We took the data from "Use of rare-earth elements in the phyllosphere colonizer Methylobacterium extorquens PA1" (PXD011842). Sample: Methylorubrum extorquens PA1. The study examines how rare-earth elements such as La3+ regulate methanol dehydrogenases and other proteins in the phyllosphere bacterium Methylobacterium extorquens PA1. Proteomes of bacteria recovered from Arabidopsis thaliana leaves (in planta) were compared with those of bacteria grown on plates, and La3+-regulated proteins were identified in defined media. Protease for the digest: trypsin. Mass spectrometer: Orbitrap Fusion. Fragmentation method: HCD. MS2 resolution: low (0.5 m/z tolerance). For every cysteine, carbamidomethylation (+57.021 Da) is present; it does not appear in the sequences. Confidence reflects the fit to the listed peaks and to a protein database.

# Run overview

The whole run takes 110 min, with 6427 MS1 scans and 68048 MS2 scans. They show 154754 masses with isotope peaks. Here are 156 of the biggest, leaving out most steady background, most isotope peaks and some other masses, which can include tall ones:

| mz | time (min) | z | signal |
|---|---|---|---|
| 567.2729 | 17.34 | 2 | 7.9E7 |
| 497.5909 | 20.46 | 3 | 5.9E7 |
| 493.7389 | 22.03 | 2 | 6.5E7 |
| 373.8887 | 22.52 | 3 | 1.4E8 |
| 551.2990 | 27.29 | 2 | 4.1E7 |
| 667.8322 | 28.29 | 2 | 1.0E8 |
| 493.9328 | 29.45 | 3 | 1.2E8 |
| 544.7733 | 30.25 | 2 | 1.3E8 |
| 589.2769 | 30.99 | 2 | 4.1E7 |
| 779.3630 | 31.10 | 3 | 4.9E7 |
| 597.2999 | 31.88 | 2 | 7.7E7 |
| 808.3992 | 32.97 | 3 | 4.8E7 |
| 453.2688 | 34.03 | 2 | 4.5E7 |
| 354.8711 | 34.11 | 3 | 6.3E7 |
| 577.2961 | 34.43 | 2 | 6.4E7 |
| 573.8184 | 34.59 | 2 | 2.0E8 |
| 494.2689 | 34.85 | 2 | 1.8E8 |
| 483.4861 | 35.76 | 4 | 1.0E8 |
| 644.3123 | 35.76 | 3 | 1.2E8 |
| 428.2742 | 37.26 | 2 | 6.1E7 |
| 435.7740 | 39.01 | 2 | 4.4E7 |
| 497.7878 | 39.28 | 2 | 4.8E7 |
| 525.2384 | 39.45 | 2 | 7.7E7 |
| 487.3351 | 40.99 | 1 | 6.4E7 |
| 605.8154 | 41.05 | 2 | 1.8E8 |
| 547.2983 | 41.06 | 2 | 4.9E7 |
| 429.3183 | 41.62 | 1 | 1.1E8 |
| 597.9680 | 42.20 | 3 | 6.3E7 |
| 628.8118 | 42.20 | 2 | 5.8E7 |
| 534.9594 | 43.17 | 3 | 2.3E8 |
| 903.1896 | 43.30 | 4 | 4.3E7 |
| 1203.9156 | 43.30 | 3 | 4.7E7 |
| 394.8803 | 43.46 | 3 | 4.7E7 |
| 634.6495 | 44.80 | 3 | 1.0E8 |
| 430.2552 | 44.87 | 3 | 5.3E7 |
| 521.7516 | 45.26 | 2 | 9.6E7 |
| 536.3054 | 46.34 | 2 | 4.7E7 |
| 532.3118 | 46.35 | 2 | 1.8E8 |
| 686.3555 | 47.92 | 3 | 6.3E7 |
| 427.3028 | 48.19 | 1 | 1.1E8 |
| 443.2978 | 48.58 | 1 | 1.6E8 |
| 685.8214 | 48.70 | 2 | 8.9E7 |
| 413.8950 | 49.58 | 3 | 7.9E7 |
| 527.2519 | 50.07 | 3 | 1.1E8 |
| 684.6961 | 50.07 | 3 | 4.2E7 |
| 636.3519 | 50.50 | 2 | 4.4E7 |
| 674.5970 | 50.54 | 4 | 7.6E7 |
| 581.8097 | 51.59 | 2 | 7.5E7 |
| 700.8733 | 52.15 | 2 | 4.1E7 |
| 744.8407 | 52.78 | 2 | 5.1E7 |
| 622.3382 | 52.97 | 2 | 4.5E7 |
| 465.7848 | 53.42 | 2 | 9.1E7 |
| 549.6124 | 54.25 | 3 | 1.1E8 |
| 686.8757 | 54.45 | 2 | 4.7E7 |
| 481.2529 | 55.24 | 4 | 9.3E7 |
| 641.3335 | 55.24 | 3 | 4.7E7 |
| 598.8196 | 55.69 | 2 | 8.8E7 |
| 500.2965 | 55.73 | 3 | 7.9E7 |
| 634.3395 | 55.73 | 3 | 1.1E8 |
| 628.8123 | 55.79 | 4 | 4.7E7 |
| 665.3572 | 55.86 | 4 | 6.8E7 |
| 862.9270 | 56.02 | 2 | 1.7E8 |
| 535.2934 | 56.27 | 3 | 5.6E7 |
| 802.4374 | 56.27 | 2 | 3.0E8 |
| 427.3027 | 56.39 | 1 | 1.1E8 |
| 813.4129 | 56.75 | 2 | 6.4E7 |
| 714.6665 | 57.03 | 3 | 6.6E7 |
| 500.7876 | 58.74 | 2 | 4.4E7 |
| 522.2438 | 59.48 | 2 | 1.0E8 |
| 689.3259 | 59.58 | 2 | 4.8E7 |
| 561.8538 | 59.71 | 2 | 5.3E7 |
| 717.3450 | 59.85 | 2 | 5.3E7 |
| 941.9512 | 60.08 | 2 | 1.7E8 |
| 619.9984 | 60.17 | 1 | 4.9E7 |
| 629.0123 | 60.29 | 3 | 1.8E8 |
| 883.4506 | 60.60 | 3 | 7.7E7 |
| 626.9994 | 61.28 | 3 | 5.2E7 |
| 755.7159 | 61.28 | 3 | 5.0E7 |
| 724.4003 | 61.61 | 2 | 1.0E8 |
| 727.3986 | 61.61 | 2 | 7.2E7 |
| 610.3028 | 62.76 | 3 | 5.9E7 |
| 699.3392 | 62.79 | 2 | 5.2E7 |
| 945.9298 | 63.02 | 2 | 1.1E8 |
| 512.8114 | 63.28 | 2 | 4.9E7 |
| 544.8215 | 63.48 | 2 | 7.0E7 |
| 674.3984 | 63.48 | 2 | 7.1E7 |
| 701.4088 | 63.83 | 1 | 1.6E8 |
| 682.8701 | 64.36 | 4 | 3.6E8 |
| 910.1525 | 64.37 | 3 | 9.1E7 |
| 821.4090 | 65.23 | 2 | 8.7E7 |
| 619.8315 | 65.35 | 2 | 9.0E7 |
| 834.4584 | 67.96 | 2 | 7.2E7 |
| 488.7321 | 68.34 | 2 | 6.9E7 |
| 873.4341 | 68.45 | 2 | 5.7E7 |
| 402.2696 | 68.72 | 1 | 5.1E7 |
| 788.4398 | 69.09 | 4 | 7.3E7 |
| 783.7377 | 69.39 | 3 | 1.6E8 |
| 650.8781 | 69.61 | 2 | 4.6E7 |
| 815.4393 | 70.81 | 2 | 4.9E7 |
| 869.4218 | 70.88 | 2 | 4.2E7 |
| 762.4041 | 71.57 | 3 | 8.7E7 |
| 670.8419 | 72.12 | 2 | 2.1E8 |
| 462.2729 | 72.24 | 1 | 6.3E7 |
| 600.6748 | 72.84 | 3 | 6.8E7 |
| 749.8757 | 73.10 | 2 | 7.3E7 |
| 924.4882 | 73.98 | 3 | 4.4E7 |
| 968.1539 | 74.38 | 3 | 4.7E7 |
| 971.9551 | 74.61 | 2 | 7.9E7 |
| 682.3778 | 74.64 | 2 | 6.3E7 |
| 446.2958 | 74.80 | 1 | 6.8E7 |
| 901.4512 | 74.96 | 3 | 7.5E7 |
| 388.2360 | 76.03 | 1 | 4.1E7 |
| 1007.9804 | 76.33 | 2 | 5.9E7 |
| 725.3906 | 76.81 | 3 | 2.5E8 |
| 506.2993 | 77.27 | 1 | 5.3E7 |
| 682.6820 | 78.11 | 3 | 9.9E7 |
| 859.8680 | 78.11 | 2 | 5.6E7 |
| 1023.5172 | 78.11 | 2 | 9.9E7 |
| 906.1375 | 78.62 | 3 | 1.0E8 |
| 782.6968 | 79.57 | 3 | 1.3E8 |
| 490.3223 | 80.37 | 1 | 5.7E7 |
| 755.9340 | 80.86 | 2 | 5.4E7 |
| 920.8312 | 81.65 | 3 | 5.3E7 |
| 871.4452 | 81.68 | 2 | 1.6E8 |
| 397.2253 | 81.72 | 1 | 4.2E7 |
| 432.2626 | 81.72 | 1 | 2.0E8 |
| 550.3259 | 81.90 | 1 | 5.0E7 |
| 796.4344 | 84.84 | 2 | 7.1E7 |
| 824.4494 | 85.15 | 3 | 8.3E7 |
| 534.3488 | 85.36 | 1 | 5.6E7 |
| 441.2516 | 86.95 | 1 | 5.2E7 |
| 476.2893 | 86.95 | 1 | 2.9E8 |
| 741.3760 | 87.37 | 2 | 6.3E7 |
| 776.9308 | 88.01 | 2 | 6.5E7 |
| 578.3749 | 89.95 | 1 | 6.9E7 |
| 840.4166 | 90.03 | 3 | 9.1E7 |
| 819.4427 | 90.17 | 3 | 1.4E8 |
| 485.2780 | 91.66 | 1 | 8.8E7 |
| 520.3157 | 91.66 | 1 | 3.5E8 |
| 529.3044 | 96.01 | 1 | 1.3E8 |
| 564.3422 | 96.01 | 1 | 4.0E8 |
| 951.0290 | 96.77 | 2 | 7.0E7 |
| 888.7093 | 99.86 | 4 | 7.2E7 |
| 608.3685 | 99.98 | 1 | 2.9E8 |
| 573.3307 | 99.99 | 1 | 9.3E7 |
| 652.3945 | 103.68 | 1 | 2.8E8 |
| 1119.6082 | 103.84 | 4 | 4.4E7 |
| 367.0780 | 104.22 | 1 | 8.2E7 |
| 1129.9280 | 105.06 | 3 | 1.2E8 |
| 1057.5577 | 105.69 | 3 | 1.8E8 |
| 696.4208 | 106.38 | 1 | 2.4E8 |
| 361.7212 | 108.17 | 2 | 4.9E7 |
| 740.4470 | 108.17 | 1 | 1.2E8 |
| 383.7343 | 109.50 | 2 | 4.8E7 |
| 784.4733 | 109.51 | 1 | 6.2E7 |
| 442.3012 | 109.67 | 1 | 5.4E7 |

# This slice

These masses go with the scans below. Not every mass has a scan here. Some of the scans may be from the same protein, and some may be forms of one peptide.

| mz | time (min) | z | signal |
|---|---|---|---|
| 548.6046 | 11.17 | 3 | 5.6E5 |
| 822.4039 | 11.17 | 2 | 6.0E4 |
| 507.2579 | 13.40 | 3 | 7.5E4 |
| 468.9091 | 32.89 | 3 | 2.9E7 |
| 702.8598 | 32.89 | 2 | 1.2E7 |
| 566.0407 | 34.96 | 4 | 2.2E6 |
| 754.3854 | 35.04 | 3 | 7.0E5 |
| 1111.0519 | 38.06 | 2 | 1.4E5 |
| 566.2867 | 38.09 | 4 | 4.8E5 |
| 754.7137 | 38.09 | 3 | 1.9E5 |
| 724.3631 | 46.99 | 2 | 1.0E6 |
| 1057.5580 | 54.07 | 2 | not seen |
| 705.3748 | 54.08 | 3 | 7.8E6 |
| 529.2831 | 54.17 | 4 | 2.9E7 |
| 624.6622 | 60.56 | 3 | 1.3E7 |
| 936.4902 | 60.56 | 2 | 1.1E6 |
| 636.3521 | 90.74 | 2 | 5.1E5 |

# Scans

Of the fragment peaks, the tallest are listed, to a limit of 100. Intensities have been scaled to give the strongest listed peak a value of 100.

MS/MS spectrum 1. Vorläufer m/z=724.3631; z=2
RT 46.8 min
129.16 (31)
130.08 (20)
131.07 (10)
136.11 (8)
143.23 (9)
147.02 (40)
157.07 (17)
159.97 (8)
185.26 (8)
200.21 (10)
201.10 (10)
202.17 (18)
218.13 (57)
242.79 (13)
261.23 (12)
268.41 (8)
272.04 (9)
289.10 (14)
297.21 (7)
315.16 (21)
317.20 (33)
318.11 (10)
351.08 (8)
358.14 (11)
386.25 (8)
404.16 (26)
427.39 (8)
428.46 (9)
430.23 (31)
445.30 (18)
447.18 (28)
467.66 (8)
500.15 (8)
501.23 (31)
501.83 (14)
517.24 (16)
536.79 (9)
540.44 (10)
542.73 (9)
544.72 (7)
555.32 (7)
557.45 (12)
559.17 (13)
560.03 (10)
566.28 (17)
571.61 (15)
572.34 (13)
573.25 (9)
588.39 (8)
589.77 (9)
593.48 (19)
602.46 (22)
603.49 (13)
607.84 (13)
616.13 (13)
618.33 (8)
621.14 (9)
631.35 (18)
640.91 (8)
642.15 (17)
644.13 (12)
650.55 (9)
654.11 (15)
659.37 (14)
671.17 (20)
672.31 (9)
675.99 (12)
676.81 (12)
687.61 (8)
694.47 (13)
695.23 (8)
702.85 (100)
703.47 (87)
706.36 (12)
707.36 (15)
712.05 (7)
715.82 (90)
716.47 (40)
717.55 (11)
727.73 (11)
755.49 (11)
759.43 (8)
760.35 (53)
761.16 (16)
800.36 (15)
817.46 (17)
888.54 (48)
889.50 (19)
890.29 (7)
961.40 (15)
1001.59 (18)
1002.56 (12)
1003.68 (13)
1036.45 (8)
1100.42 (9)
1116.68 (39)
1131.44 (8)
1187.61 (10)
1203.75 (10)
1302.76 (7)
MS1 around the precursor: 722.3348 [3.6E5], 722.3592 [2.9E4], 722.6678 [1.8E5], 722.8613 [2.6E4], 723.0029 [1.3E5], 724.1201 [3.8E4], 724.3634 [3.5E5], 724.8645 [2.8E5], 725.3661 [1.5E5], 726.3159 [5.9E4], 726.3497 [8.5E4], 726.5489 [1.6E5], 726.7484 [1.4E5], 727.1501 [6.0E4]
Best match: (+43.01)-SNSDLKEWQVAK
Chance of being right: 0.85
Protein: PepSY domain-containing protein (KEC54_22350, A0AAX3WCC1, Methylorubrum extorquens)
Peak assignments:
129.16 → y1-H2O+
131.07 → b1+
147.02 → y1+
200.21 → y2-H2O+
218.13 → y2+
315.16 → b3-NH3+
317.20 → y3+
427.39 → y4-H2O+
445.30 → y4+
447.18 → b4+
501.23 → y8++
602.46 → y10++
631.35 → y5+
659.37 → y11++
715.82 → precursor-H2O++
760.35 → y6+
761.16 → y6+ iso1
800.36 → b7-NH3+
817.46 → b7+
888.54 → y7+
889.50 → y7+ iso1
1001.59 → y8+
1002.56 → y8+ iso1
1116.68 → y9+
1131.44 → b9+
1203.75 → y10+

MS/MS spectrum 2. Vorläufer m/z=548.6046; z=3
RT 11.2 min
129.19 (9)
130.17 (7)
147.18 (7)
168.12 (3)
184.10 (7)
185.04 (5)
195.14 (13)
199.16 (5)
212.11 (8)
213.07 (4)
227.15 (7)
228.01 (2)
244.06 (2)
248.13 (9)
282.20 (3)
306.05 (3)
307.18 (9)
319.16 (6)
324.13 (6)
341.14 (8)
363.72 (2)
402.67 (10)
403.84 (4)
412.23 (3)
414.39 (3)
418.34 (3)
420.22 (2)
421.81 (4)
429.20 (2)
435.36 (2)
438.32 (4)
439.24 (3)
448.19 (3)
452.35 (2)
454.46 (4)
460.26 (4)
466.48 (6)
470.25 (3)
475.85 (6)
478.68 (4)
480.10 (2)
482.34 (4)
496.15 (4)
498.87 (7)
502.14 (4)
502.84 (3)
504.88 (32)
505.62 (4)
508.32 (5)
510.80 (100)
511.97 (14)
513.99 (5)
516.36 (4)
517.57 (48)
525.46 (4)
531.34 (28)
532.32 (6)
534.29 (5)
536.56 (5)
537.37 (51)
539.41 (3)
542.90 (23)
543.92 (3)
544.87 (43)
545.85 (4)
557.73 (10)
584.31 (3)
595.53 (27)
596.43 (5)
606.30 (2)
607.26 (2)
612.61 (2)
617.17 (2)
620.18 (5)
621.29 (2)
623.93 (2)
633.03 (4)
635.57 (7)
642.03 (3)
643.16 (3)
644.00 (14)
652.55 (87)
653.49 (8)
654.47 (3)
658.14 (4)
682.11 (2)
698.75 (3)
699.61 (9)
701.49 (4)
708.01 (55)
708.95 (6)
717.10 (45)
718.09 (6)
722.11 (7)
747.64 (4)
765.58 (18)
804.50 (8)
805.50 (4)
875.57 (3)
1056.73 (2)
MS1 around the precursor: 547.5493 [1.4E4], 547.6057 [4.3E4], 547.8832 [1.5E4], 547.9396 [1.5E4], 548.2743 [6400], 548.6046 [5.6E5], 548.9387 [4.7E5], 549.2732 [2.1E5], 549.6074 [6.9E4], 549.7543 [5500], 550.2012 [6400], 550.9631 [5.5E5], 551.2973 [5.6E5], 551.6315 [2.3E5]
Best match: NPENTGRAPSATEATK
Chance of being right: 0.99
Protein: PepSY domain-containing protein (KEC54_22350, A0AAX3WCC1, Methylorubrum extorquens)
Peak assignments:
129.19 → y1-H2O+
147.18 → y1+
184.10 → a2+
195.14 → b2-NH3+
212.11 → b2+
248.13 → y2+
307.18 → b6++
319.16 → y3+
341.14 → b3+
402.67 → y8++
448.19 → y4+
510.80 → y15+++
531.34 → y5-H2O+
542.90 → precursor-H2O+++
544.87 → y11++
595.53 → y12++
652.55 → y13++
708.01 → y14-H2O++
717.10 → y14++
765.58 → y15++
804.50 → y8+
805.50 → y8+ iso1
875.57 → y9+

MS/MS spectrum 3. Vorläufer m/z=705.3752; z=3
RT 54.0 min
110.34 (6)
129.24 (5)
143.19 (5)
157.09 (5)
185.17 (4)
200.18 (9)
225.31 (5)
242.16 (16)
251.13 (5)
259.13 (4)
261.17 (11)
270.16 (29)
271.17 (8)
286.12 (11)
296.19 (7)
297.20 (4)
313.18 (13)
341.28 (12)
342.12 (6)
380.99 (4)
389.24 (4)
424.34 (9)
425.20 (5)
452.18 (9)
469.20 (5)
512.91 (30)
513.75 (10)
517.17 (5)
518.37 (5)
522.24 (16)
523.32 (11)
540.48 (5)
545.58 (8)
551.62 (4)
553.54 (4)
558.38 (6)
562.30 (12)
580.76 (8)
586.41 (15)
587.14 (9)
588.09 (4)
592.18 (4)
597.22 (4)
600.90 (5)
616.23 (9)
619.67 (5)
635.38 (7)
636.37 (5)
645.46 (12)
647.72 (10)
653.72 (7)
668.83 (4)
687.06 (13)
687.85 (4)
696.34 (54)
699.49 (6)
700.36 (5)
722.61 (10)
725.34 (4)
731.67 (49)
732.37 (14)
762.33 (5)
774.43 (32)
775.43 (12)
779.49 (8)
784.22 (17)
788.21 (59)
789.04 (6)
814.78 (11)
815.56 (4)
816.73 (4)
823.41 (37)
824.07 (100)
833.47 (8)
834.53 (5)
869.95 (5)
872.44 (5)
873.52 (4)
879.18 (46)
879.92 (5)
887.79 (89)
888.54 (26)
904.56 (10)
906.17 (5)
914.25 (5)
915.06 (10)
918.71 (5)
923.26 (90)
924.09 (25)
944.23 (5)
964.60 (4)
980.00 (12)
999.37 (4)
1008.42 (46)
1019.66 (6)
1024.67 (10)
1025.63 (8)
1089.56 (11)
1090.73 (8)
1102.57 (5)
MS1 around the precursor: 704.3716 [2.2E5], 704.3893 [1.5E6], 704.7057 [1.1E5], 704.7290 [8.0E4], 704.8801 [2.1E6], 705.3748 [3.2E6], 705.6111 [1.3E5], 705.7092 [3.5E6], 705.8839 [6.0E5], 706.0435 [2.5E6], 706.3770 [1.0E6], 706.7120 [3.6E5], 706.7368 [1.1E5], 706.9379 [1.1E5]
Best match: VGLAQAIATAEGKAEGEEKGGK
Chance of being right: 0.99
Protein: PepSY domain-containing protein (KEC54_22350, A0AAX3WCC1, Methylorubrum extorquens)
Peak assignments:
157.09 → b2+
242.16 → a3+
261.17 → y3+
270.16 → b3+
313.18 → a4+
341.28 → b4+
389.24 → y4+
452.18 → b5-NH3+
469.20 → b5+
518.37 → y5+
522.24 → b6-H2O+
540.48 → b6+
635.38 → b7-H2O+
645.46 → y13++
696.34 → y14++
731.67 → y15++
788.21 → y16++
823.41 → y17++
833.47 → y8+
834.53 → y8+ iso1
887.79 → y18++
904.56 → y9+
923.26 → y19++
980.00 → y20++
1008.42 → y21++
1089.56 → y11+
1090.73 → y11+ iso1

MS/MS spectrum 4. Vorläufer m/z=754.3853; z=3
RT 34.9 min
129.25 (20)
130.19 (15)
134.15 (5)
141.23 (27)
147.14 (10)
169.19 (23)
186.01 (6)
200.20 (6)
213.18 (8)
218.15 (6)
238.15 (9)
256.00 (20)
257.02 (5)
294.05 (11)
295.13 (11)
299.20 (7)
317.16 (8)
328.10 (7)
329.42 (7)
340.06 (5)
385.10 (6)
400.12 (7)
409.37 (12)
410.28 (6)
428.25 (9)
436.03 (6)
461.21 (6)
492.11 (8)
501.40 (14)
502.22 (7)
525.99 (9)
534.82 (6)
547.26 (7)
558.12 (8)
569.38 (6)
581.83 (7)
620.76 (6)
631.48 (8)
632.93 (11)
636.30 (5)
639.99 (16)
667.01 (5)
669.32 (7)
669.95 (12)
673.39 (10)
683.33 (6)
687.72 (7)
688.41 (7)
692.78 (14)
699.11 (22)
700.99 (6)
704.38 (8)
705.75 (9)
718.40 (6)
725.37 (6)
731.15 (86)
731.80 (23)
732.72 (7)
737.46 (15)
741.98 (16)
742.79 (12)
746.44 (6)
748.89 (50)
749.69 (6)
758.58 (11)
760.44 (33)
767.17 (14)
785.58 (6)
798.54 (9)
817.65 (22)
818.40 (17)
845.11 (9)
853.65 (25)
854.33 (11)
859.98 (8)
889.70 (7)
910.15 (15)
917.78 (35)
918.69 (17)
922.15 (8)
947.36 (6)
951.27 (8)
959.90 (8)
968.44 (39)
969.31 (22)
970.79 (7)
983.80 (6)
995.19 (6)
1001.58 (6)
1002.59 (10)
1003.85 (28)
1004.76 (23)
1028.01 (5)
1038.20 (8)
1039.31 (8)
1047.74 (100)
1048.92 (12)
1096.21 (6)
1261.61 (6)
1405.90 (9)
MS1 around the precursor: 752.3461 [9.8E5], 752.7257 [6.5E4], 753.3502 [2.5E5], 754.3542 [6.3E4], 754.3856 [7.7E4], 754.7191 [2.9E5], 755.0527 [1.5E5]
Compared with scan 1, the neutral mass is about 813.42 Da heavier. The peaks in common include scan 1's y1+, y2+, y3+, y5+, y6+ and y8+.
Best match: APSATEATKSNSDLKEWQVAK
Chance of being right: 0.99
Protein: PepSY domain-containing protein (KEC54_22350, A0AAX3WCC1, Methylorubrum extorquens)
Peak assignments:
141.23 → a2+
147.14 → y1+
169.19 → b2+
200.20 → y2-H2O+
218.15 → y2+
238.15 → b3-H2O+
256.00 → b3+
317.16 → y3+
428.25 → b5+
501.40 → y8++ or b15+++
631.48 → y5+
731.15 → y20+++
760.44 → y6+
767.17 → y13++
817.65 → y14++
917.78 → y16++
968.44 → y17++
1001.58 → y8+
1003.85 → y18++
1038.20 → y19-H2O++

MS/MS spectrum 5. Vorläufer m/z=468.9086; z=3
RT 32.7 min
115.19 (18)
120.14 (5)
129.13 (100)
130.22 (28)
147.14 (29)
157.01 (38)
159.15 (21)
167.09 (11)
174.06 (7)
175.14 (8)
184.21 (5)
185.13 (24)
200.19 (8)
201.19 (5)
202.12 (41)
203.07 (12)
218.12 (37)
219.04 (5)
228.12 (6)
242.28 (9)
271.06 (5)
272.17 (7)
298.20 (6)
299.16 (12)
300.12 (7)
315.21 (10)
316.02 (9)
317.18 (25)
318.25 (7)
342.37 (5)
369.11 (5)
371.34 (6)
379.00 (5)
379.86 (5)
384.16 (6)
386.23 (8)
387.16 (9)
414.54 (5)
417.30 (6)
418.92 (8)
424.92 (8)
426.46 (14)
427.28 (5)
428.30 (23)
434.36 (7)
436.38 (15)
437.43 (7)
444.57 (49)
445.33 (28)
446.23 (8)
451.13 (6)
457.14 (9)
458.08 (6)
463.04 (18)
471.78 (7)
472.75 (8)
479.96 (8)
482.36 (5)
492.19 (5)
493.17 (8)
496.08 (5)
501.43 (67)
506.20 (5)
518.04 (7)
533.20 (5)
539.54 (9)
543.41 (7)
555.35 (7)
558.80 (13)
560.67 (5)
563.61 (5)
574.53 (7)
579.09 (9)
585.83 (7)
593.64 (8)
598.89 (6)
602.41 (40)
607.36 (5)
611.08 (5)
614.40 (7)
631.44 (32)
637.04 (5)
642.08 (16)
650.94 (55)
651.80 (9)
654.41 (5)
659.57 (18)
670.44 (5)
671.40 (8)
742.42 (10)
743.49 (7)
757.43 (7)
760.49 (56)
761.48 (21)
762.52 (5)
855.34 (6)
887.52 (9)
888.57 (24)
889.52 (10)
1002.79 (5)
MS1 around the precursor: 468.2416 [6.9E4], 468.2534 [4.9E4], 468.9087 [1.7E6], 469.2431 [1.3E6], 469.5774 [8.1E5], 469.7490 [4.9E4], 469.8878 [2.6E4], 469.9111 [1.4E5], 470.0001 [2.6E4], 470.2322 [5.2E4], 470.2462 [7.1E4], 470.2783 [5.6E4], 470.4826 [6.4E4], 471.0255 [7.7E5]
Relative to scan 1, the neutral mass is about 43.01 Da lighter. Shared peaks include scan 1's y3+, y4+, y5+, y6+, y7+, y8++, y10++ and y11++.
Best match: SNSDLKEWQVAK
Chance of being right: 0.99
Protein: PepSY domain-containing protein (KEC54_22350, A0AAX3WCC1, Methylorubrum extorquens)
Peak assignments:
129.13 → y1-H2O+
147.14 → y1+
159.15 → Imm-W
185.13 → b2-NH3+
200.19 → y2-H2O+
202.12 → b2+
218.12 → y2+
272.17 → b3-NH3+
299.16 → y3-H2O+
317.18 → y3+
387.16 → b4-NH3+
428.30 → y4-NH3+
444.57 → y7++
445.33 → y4+
446.23 → y4+ iso1
463.04 → precursor-H2O+++
501.43 → y8++
558.80 → y9++
602.41 → y10++
614.40 → y5-NH3+
631.44 → y5+
659.57 → y11++
742.42 → y6-H2O+
760.49 → y6+
761.48 → y6+ iso1
888.57 → y7+
889.52 → y7+ iso1

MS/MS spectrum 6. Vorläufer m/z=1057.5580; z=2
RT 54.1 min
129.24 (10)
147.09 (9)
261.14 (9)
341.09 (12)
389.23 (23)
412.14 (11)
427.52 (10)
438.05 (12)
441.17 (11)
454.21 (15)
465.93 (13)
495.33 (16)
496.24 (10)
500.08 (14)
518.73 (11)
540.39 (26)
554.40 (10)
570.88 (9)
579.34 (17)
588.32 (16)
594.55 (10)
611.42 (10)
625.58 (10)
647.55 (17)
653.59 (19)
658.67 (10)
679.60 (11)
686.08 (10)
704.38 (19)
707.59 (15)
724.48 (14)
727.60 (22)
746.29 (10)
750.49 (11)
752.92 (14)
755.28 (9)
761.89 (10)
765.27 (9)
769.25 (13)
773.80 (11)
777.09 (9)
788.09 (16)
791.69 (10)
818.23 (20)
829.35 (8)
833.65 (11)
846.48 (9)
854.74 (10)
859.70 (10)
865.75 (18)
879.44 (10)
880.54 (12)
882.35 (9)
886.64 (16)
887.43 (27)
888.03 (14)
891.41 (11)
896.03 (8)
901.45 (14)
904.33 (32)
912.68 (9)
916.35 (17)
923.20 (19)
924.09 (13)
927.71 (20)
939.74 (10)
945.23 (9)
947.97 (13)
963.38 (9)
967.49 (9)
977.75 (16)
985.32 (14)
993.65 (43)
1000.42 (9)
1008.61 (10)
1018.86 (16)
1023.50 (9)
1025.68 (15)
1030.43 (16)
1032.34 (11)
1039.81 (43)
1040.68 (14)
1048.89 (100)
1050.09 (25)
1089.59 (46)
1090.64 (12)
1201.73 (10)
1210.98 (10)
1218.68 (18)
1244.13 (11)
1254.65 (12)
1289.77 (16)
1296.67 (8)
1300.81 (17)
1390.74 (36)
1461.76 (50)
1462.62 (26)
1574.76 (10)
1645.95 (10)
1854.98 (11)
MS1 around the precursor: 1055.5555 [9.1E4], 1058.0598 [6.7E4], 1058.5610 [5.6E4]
The same neutral mass as scan 3, in a different charge state and at about the same time. The peaks in common include scan 3's b6+, y3+, y4+, y9+, y11+, y16++ and y19++.
Best match: VGLAQAIATAEGKAEGEEKGGK
Chance of being right: 0.99
Protein: PepSY domain-containing protein (KEC54_22350, A0AAX3WCC1, Methylorubrum extorquens)
Peak assignments:
129.24 → a2+ or y1-H2O+
147.09 → y1+
261.14 → y3+
389.23 → y4+
540.39 → b6+
653.59 → b7+
704.38 → y7+
724.48 → b8+
788.09 → y16++
887.43 → y9-NH3+ or y18++
904.33 → y9+
923.20 → y19++
927.71 → b19++
1008.61 → b11-NH3+
1025.68 → b11+
1048.89 → precursor-H2O++
1089.59 → y11+
1090.64 → y11+ iso1
1218.68 → y12+
1289.77 → y13+
1390.74 → y14+
1461.76 → y15+
1462.62 → y15+ iso1
1574.76 → y16+
1645.95 → y17+

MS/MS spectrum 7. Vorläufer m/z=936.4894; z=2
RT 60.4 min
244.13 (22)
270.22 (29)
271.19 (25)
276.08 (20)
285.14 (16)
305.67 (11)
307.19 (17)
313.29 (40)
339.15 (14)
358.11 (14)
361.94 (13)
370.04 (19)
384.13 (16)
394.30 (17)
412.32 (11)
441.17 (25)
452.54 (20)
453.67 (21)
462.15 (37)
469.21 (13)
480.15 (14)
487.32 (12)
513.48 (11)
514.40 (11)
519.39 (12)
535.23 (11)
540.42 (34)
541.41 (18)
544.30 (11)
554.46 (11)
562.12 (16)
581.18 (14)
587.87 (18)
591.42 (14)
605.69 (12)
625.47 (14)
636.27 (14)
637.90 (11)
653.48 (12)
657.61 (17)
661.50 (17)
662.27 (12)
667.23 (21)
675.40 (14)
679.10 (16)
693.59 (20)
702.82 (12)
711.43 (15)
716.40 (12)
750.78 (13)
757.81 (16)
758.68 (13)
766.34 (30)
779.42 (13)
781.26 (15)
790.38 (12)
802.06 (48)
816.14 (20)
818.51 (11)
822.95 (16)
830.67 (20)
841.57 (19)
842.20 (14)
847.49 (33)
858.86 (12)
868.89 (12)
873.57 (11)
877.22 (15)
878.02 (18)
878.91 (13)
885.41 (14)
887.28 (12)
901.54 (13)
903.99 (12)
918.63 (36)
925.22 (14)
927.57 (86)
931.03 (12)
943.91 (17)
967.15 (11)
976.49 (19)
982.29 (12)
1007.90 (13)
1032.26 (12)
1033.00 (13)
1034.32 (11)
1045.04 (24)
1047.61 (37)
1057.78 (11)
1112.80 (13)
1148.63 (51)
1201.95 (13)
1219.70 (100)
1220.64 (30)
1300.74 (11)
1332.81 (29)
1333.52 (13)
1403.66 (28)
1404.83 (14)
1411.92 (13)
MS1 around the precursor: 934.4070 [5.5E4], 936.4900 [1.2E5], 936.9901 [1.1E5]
Against scan 6, the neutral mass is about 242.14 Da lighter. The peaks in common include that scan's b6+ and b7+. Moved by the same mass: that scan's y7+ to 462.15 (y4+ here), y11+ to 847.49 (y8+ here), y12+ to 976.49 (y9+ here), y13+ to 1047.61 (y10+ here), y14+ to 1148.63 (y11+ here).
Best match: VGLAQAIATAEGKAEGEEK
Chance of being right: 0.99
Protein: PepSY domain-containing protein (KEC54_22350, A0AAX3WCC1, Methylorubrum extorquens)
Peak assignments:
270.22 → b3+
276.08 → y2+
313.29 → a4+
462.15 → y4+
469.21 → b5+
540.42 → b6+
591.42 → y5+
625.47 → a7+
653.48 → b7+
766.34 → y15++
790.38 → y7+
802.06 → y16++
847.49 → y8+
887.28 → y18++
927.57 → precursor-H2O++
976.49 → y9+
1047.61 → y10+
1148.63 → y11+
1219.70 → y12+
1220.64 → y12+ iso1
1332.81 → y13+
1403.66 → y14+
1404.83 → y14+ iso1

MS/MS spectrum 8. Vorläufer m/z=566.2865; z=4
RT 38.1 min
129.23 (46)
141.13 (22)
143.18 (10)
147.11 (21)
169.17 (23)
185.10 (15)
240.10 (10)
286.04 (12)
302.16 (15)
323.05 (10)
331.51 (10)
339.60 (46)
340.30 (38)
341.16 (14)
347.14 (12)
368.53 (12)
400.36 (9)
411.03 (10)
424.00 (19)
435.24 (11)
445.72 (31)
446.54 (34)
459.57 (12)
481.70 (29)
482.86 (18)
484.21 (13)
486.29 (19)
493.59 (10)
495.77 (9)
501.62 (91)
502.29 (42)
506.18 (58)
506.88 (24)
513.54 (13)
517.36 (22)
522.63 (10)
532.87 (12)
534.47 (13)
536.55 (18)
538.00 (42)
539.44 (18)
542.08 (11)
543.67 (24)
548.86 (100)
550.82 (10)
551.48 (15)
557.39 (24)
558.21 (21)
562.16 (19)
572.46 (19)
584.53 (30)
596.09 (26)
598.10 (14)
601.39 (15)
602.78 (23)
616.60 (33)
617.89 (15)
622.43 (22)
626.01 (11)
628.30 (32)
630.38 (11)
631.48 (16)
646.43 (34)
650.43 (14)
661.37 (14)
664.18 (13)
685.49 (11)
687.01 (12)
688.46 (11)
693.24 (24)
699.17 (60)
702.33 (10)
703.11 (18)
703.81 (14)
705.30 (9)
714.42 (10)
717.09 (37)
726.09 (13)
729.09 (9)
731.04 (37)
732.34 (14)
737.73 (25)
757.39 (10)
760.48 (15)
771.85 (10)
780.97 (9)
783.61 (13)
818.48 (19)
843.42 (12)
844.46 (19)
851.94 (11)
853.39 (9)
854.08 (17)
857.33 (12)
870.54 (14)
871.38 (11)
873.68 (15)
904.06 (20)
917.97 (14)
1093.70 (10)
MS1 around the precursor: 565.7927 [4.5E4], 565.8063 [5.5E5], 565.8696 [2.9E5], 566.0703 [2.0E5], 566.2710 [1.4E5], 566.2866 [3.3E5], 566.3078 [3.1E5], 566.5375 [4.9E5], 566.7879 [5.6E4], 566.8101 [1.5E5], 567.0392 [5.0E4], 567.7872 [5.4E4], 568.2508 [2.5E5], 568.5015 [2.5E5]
Relative to scan 4, this peptide measures about 0.98 Da heavier. Shared peaks include that scan's b2+, y1+, y6+ and y16++.
Best match: APSATEATKSN(+0.98)SDLKEWQVAK
Chance of being right: 0.55
Protein: PepSY domain-containing protein (KEC54_22350, A0AAX3WCC1, Methylorubrum extorquens), if the peptide is right
Peak assignments:
129.23 → y1-H2O+
141.13 → a2+
147.11 → y1+
169.17 → b2+
501.62 → y8++ or b15+++
557.39 → b6+
562.16 → precursor-H2O++++
628.30 → b7+
631.48 → y5+ or b13++
646.43 → y17+++
699.17 → y19+++
760.48 → y6+
917.97 → y16++

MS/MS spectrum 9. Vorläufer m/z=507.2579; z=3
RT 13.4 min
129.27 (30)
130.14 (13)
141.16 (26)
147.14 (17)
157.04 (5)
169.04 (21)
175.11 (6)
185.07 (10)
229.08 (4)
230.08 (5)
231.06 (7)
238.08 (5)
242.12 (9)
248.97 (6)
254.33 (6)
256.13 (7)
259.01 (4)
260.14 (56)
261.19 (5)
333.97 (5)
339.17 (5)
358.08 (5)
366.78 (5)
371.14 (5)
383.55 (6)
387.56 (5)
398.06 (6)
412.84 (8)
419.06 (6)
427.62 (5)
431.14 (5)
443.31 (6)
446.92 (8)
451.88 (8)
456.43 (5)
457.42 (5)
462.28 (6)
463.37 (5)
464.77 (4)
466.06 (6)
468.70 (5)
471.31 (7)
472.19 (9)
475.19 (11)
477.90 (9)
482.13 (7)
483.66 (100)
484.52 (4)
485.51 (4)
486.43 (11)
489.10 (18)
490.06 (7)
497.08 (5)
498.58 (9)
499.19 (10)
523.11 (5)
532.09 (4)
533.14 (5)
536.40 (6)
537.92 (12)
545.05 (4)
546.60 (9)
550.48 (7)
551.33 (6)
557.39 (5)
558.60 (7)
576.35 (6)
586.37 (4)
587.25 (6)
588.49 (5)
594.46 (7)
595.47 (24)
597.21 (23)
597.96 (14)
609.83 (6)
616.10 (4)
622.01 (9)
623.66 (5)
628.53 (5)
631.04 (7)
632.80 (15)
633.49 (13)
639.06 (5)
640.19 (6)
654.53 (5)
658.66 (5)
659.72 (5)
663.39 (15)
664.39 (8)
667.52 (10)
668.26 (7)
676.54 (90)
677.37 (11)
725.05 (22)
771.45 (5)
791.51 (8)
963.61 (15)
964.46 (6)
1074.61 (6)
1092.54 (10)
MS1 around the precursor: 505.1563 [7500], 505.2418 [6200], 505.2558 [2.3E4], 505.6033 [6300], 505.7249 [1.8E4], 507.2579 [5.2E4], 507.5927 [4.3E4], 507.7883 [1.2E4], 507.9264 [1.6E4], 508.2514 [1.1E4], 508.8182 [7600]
Relative to scan 4, this peptide measures about 741.38 Da lighter. The peaks in common include scan 4's b2+, b3+ and y1+. Shifted by that mass, divided by the ion's charge: scan 4's y8+ to 260.14 (y2+ here), y14++ to 446.92 (y8++ here), y16++ to 546.60 (y10++ here), y18++ to 632.80 (y12++ here), y20+++ to 483.66 (y14+++ here).
Best match: APSATEATKSNSDLK
Chance of being right: 0.99
Protein: PepSY domain-containing protein (KEC54_22350, A0AAX3WCC1, Methylorubrum extorquens)
Peak assignments:
141.16 → a2+
147.14 → y1+
169.04 → b2+
242.12 → y2-H2O+
256.13 → b3+
260.14 → y2+
446.92 → y8++
462.28 → y4+
483.66 → y14+++
537.92 → y10-H2O++
546.60 → y10++
557.39 → b6+
576.35 → y5+
597.21 → y11++
622.01 → b13-H2O++
632.80 → y12++
663.39 → y6+
664.39 → y6+ iso1
667.52 → y13-H2O++
676.54 → y13++
725.05 → y14++
791.51 → y7+
963.61 → y9+
964.46 → y9+ iso1
1092.54 → y10+

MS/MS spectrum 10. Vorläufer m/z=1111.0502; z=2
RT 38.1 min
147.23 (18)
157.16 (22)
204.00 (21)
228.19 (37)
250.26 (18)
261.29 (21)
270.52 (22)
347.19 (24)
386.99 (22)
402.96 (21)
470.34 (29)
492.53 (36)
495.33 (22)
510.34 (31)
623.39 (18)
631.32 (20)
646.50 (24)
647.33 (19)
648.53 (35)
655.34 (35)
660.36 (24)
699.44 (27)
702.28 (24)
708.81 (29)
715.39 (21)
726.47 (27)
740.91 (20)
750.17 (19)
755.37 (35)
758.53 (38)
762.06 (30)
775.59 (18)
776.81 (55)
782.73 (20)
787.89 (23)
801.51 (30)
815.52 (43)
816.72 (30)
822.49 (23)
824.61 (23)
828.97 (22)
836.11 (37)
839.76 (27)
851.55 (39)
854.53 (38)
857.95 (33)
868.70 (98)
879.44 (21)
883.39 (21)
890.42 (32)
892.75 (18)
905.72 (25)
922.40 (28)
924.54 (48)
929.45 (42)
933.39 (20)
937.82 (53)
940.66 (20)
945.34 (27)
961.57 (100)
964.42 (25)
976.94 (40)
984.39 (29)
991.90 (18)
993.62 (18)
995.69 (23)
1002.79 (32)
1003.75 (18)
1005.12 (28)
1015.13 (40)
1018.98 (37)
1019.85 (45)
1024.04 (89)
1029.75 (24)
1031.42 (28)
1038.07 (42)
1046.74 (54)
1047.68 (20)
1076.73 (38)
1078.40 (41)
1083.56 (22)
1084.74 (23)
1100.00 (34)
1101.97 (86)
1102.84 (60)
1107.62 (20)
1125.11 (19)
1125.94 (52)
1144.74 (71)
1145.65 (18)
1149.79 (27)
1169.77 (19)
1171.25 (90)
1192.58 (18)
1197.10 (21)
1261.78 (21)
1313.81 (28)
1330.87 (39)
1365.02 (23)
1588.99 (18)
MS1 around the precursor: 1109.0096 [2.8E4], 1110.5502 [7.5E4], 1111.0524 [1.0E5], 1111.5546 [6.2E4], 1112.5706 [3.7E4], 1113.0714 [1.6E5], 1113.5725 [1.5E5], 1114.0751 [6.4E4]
Best match: AIDADFEKADSKNPAHYSIK via the M+1 peak
Chance of being right: 0.85
Other contenders: AIDADFEKADSKN(+0.98)PAHYSIK, 0.15
The extra dalton could be deamidation or an isotope peak.
Protein: PepSY domain-containing protein (KEC54_22350, A0AAX3WCC1, Methylorubrum extorquens)
Peak assignments, taking the likeliest candidate:
147.23 → y1+
157.16 → a2+
347.19 → y3+
510.34 → y4+
815.52 → y7+
890.42 → b8+
929.45 → y8+
937.82 → b17++
961.57 → b9+
1018.98 → y18++
1076.73 → b10+
1101.97 → precursor-H2O++
1144.74 → y10+
1313.81 → y12-NH3+
1330.87 → y12+

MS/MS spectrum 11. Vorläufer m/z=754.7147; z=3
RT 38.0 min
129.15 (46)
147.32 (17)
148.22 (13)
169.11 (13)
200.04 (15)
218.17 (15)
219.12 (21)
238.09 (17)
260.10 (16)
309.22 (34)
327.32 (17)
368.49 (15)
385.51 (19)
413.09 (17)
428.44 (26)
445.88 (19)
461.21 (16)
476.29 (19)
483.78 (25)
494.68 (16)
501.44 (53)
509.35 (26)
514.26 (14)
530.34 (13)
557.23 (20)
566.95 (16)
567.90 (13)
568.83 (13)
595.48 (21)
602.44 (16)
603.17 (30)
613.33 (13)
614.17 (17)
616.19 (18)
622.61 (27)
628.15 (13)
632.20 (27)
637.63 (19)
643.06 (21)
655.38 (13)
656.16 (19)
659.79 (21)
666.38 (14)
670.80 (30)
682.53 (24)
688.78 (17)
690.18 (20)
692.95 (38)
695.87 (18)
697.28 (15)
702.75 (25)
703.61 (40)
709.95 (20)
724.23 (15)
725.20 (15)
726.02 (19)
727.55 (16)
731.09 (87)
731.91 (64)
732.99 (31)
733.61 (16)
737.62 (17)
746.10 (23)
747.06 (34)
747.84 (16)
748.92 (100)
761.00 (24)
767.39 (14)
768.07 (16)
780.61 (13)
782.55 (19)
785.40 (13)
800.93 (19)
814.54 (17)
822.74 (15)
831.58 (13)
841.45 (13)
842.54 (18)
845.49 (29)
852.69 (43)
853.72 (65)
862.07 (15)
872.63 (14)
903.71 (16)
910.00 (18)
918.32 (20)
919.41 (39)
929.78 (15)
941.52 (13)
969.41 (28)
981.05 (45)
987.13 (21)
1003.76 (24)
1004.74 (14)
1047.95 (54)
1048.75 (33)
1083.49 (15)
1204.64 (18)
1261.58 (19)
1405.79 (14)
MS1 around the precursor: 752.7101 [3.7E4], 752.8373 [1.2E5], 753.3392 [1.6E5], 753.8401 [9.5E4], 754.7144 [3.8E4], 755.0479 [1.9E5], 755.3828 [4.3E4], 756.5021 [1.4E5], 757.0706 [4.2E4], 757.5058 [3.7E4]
Relative to scan 4, this peptide measures about 0.99 Da heavier. The peaks in common include scan 4's b2+, y2+, y13++ and y20+++.
Best match: APSATEATKSNSDLKEWQ(+0.98)VAK
Chance of being right: 0.65
Other contenders: APSATEATKSN(+0.98)SDLKEWQVAK, 0.30
Too few site-determining ions to place the modification firmly.
Protein: PepSY domain-containing protein (KEC54_22350, A0AAX3WCC1, Methylorubrum extorquens)
Peak assignments, taking the likeliest candidate:
129.15 → y1-H2O+
169.11 → b2+
218.17 → y2+
238.09 → b3-H2O+
309.22 → b4-H2O+
327.32 → b4+
501.44 → b15+++
557.23 → b6+
603.17 → y10++
628.15 → b7+
632.20 → y5+
659.79 → y11++
703.61 → y12++
731.09 → y20+++
748.92 → precursor-H2O+++
767.39 → y13++
853.72 → y15++
918.32 → y16++
1047.95 → y19++
1204.64 → y10+
1405.79 → y12+

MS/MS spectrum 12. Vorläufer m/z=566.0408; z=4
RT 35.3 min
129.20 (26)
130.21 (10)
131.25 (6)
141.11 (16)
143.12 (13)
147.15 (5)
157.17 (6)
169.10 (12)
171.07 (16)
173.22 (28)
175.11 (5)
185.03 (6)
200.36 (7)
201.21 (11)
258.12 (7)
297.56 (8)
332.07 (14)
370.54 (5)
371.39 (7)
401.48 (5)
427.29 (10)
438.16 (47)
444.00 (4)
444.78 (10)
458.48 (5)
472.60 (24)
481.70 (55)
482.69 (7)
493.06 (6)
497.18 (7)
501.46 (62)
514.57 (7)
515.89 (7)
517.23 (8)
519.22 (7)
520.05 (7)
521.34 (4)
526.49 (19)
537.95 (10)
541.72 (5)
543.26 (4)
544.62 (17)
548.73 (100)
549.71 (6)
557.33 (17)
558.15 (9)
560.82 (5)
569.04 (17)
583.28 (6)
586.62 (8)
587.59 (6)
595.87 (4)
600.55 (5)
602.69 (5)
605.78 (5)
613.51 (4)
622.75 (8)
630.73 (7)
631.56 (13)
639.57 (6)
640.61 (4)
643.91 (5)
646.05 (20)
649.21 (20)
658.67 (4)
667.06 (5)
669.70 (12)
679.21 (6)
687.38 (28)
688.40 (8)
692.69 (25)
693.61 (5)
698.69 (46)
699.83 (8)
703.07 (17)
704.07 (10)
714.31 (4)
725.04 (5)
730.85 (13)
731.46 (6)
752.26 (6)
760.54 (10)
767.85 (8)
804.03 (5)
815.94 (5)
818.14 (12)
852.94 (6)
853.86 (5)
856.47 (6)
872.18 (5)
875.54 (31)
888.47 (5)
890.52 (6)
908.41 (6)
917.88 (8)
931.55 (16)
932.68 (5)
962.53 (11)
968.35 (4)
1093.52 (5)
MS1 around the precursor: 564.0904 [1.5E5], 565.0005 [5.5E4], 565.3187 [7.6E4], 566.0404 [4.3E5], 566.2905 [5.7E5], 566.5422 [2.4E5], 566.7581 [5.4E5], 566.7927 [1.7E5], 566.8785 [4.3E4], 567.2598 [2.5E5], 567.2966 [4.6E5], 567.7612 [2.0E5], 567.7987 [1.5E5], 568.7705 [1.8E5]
Same neutral mass as scan 4, in a different charge state and at about the same time. The peaks in common include scan 4's b2+, y1+, y6+, y16++ and y20+++.
Best match: APSATEATKSNSDLKEWQVAK
Chance of being right: 0.99
Protein: PepSY domain-containing protein (KEC54_22350, A0AAX3WCC1, Methylorubrum extorquens)
Peak assignments:
141.11 → a2+
147.15 → y1+
169.10 → b2+
201.21 → y2-NH3+
427.29 → y4-H2O+
444.78 → y7++
472.60 → b10++
501.46 → b15+++ or y8++
544.62 → b16+++
557.33 → b6+
569.04 → y15+++
646.05 → y17+++
649.21 → b18+++
669.70 → y18+++
687.38 → b14++
698.69 → y19+++
703.07 → y12++
730.85 → y20+++
760.54 → y6+
815.94 → b16++
852.94 → y15++
888.47 → y7+
917.88 → y16++

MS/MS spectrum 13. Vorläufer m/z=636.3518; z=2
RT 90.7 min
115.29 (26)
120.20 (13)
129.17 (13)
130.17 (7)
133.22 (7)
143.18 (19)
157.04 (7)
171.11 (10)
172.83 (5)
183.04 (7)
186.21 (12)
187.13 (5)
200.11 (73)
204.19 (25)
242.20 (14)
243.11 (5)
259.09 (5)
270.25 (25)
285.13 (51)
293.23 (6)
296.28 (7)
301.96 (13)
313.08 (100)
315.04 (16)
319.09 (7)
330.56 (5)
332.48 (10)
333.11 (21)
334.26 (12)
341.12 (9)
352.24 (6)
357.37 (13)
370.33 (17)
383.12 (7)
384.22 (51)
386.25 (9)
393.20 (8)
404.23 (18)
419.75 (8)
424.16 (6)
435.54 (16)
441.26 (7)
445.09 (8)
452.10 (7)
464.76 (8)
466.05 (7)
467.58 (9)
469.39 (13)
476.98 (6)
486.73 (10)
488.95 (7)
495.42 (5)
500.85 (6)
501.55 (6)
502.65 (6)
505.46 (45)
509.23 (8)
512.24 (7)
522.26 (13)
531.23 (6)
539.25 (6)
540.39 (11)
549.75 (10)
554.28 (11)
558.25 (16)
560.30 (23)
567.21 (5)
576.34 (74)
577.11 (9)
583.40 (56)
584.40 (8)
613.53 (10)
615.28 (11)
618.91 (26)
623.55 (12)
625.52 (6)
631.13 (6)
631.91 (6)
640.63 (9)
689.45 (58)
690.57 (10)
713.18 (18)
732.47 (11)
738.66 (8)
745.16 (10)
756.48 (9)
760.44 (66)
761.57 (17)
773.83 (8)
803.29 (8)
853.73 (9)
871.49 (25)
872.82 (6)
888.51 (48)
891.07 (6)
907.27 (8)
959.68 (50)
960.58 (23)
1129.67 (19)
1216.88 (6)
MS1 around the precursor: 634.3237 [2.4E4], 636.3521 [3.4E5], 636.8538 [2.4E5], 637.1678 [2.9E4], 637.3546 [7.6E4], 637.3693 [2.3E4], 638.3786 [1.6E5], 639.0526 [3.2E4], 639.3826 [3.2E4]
Best match: (+43.01)-VGLAQAIATAEGK
Chance of being right: 0.90
Protein: PepSY domain-containing protein (KEC54_22350, A0AAX3WCC1, Methylorubrum extorquens)
Peak assignments:
129.17 → y1-H2O+
143.18 → b1+
186.21 → y2-H2O+
200.11 → b2+
204.19 → y2+
285.13 → a3+
313.08 → b3+
333.11 → y3+
384.22 → b4+
386.25 → y4-H2O+
404.23 → y4+
495.42 → b5-NH3+
505.46 → y5+
512.24 → b5+
576.34 → y6+
583.40 → b6+
584.40 → b6+ iso1
689.45 → y7+
690.57 → y7+ iso1
760.44 → y8+
761.57 → y8+ iso1
871.49 → y9-NH3+
888.51 → y9+
959.68 → y10+
960.58 → y10+ iso1
1129.67 → y12+

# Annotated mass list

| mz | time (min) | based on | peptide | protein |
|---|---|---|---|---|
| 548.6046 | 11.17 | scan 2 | NPENTGRAPSATEATK | PepSY domain-containing protein (A0AAX3WCC1) |
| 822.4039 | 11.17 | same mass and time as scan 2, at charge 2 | NPENTGRAPSATEATK | PepSY domain-containing protein (A0AAX3WCC1) |
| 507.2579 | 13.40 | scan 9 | APSATEATKSNSDLK | PepSY domain-containing protein (A0AAX3WCC1) |
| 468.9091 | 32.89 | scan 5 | SNSDLKEWQVAK | PepSY domain-containing protein (A0AAX3WCC1) |
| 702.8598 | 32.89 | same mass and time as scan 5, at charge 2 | SNSDLKEWQVAK | PepSY domain-containing protein (A0AAX3WCC1) |
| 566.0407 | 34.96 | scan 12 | APSATEATKSNSDLKEWQVAK | PepSY domain-containing protein (A0AAX3WCC1) |
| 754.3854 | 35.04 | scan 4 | APSATEATKSNSDLKEWQVAK | PepSY domain-containing protein (A0AAX3WCC1) |
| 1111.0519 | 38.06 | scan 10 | AIDADFEKADSKNPAHYSIK via the M+1 peak | PepSY domain-containing protein (A0AAX3WCC1) |
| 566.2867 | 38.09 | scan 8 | APSATEATKSN(+0.98)SDLKEWQVAK (uncertain) | PepSY domain-containing protein (A0AAX3WCC1), if the peptide is right |
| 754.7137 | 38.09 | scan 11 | APSATEATKSNSDLKEWQ(+0.98)VAK (site uncertain) | PepSY domain-containing protein (A0AAX3WCC1) |
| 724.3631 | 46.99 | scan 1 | (+43.01)-SNSDLKEWQVAK | PepSY domain-containing protein (A0AAX3WCC1) |
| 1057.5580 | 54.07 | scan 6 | VGLAQAIATAEGKAEGEEKGGK | PepSY domain-containing protein (A0AAX3WCC1) |
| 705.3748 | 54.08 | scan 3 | VGLAQAIATAEGKAEGEEKGGK | PepSY domain-containing protein (A0AAX3WCC1) |
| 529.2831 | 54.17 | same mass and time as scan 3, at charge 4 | VGLAQAIATAEGKAEGEEKGGK | PepSY domain-containing protein (A0AAX3WCC1) |
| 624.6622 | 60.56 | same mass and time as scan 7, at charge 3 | VGLAQAIATAEGKAEGEEK | PepSY domain-containing protein (A0AAX3WCC1) |
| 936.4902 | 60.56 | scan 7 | VGLAQAIATAEGKAEGEEK | PepSY domain-containing protein (A0AAX3WCC1) |
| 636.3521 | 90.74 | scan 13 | (+43.01)-VGLAQAIATAEGK | PepSY domain-containing protein (A0AAX3WCC1) |

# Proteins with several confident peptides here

- Scans 1, 2, 3, 4, 5, 6, 7, 9, 10, 11, 12 and 13: 8 peptides of PepSY domain-containing protein (KEC54_22350, A0AAX3WCC1, Methylorubrum extorquens). These scans cover residues 32-59 and 63-104 of its 205 residues. Scan 8 may belong here too.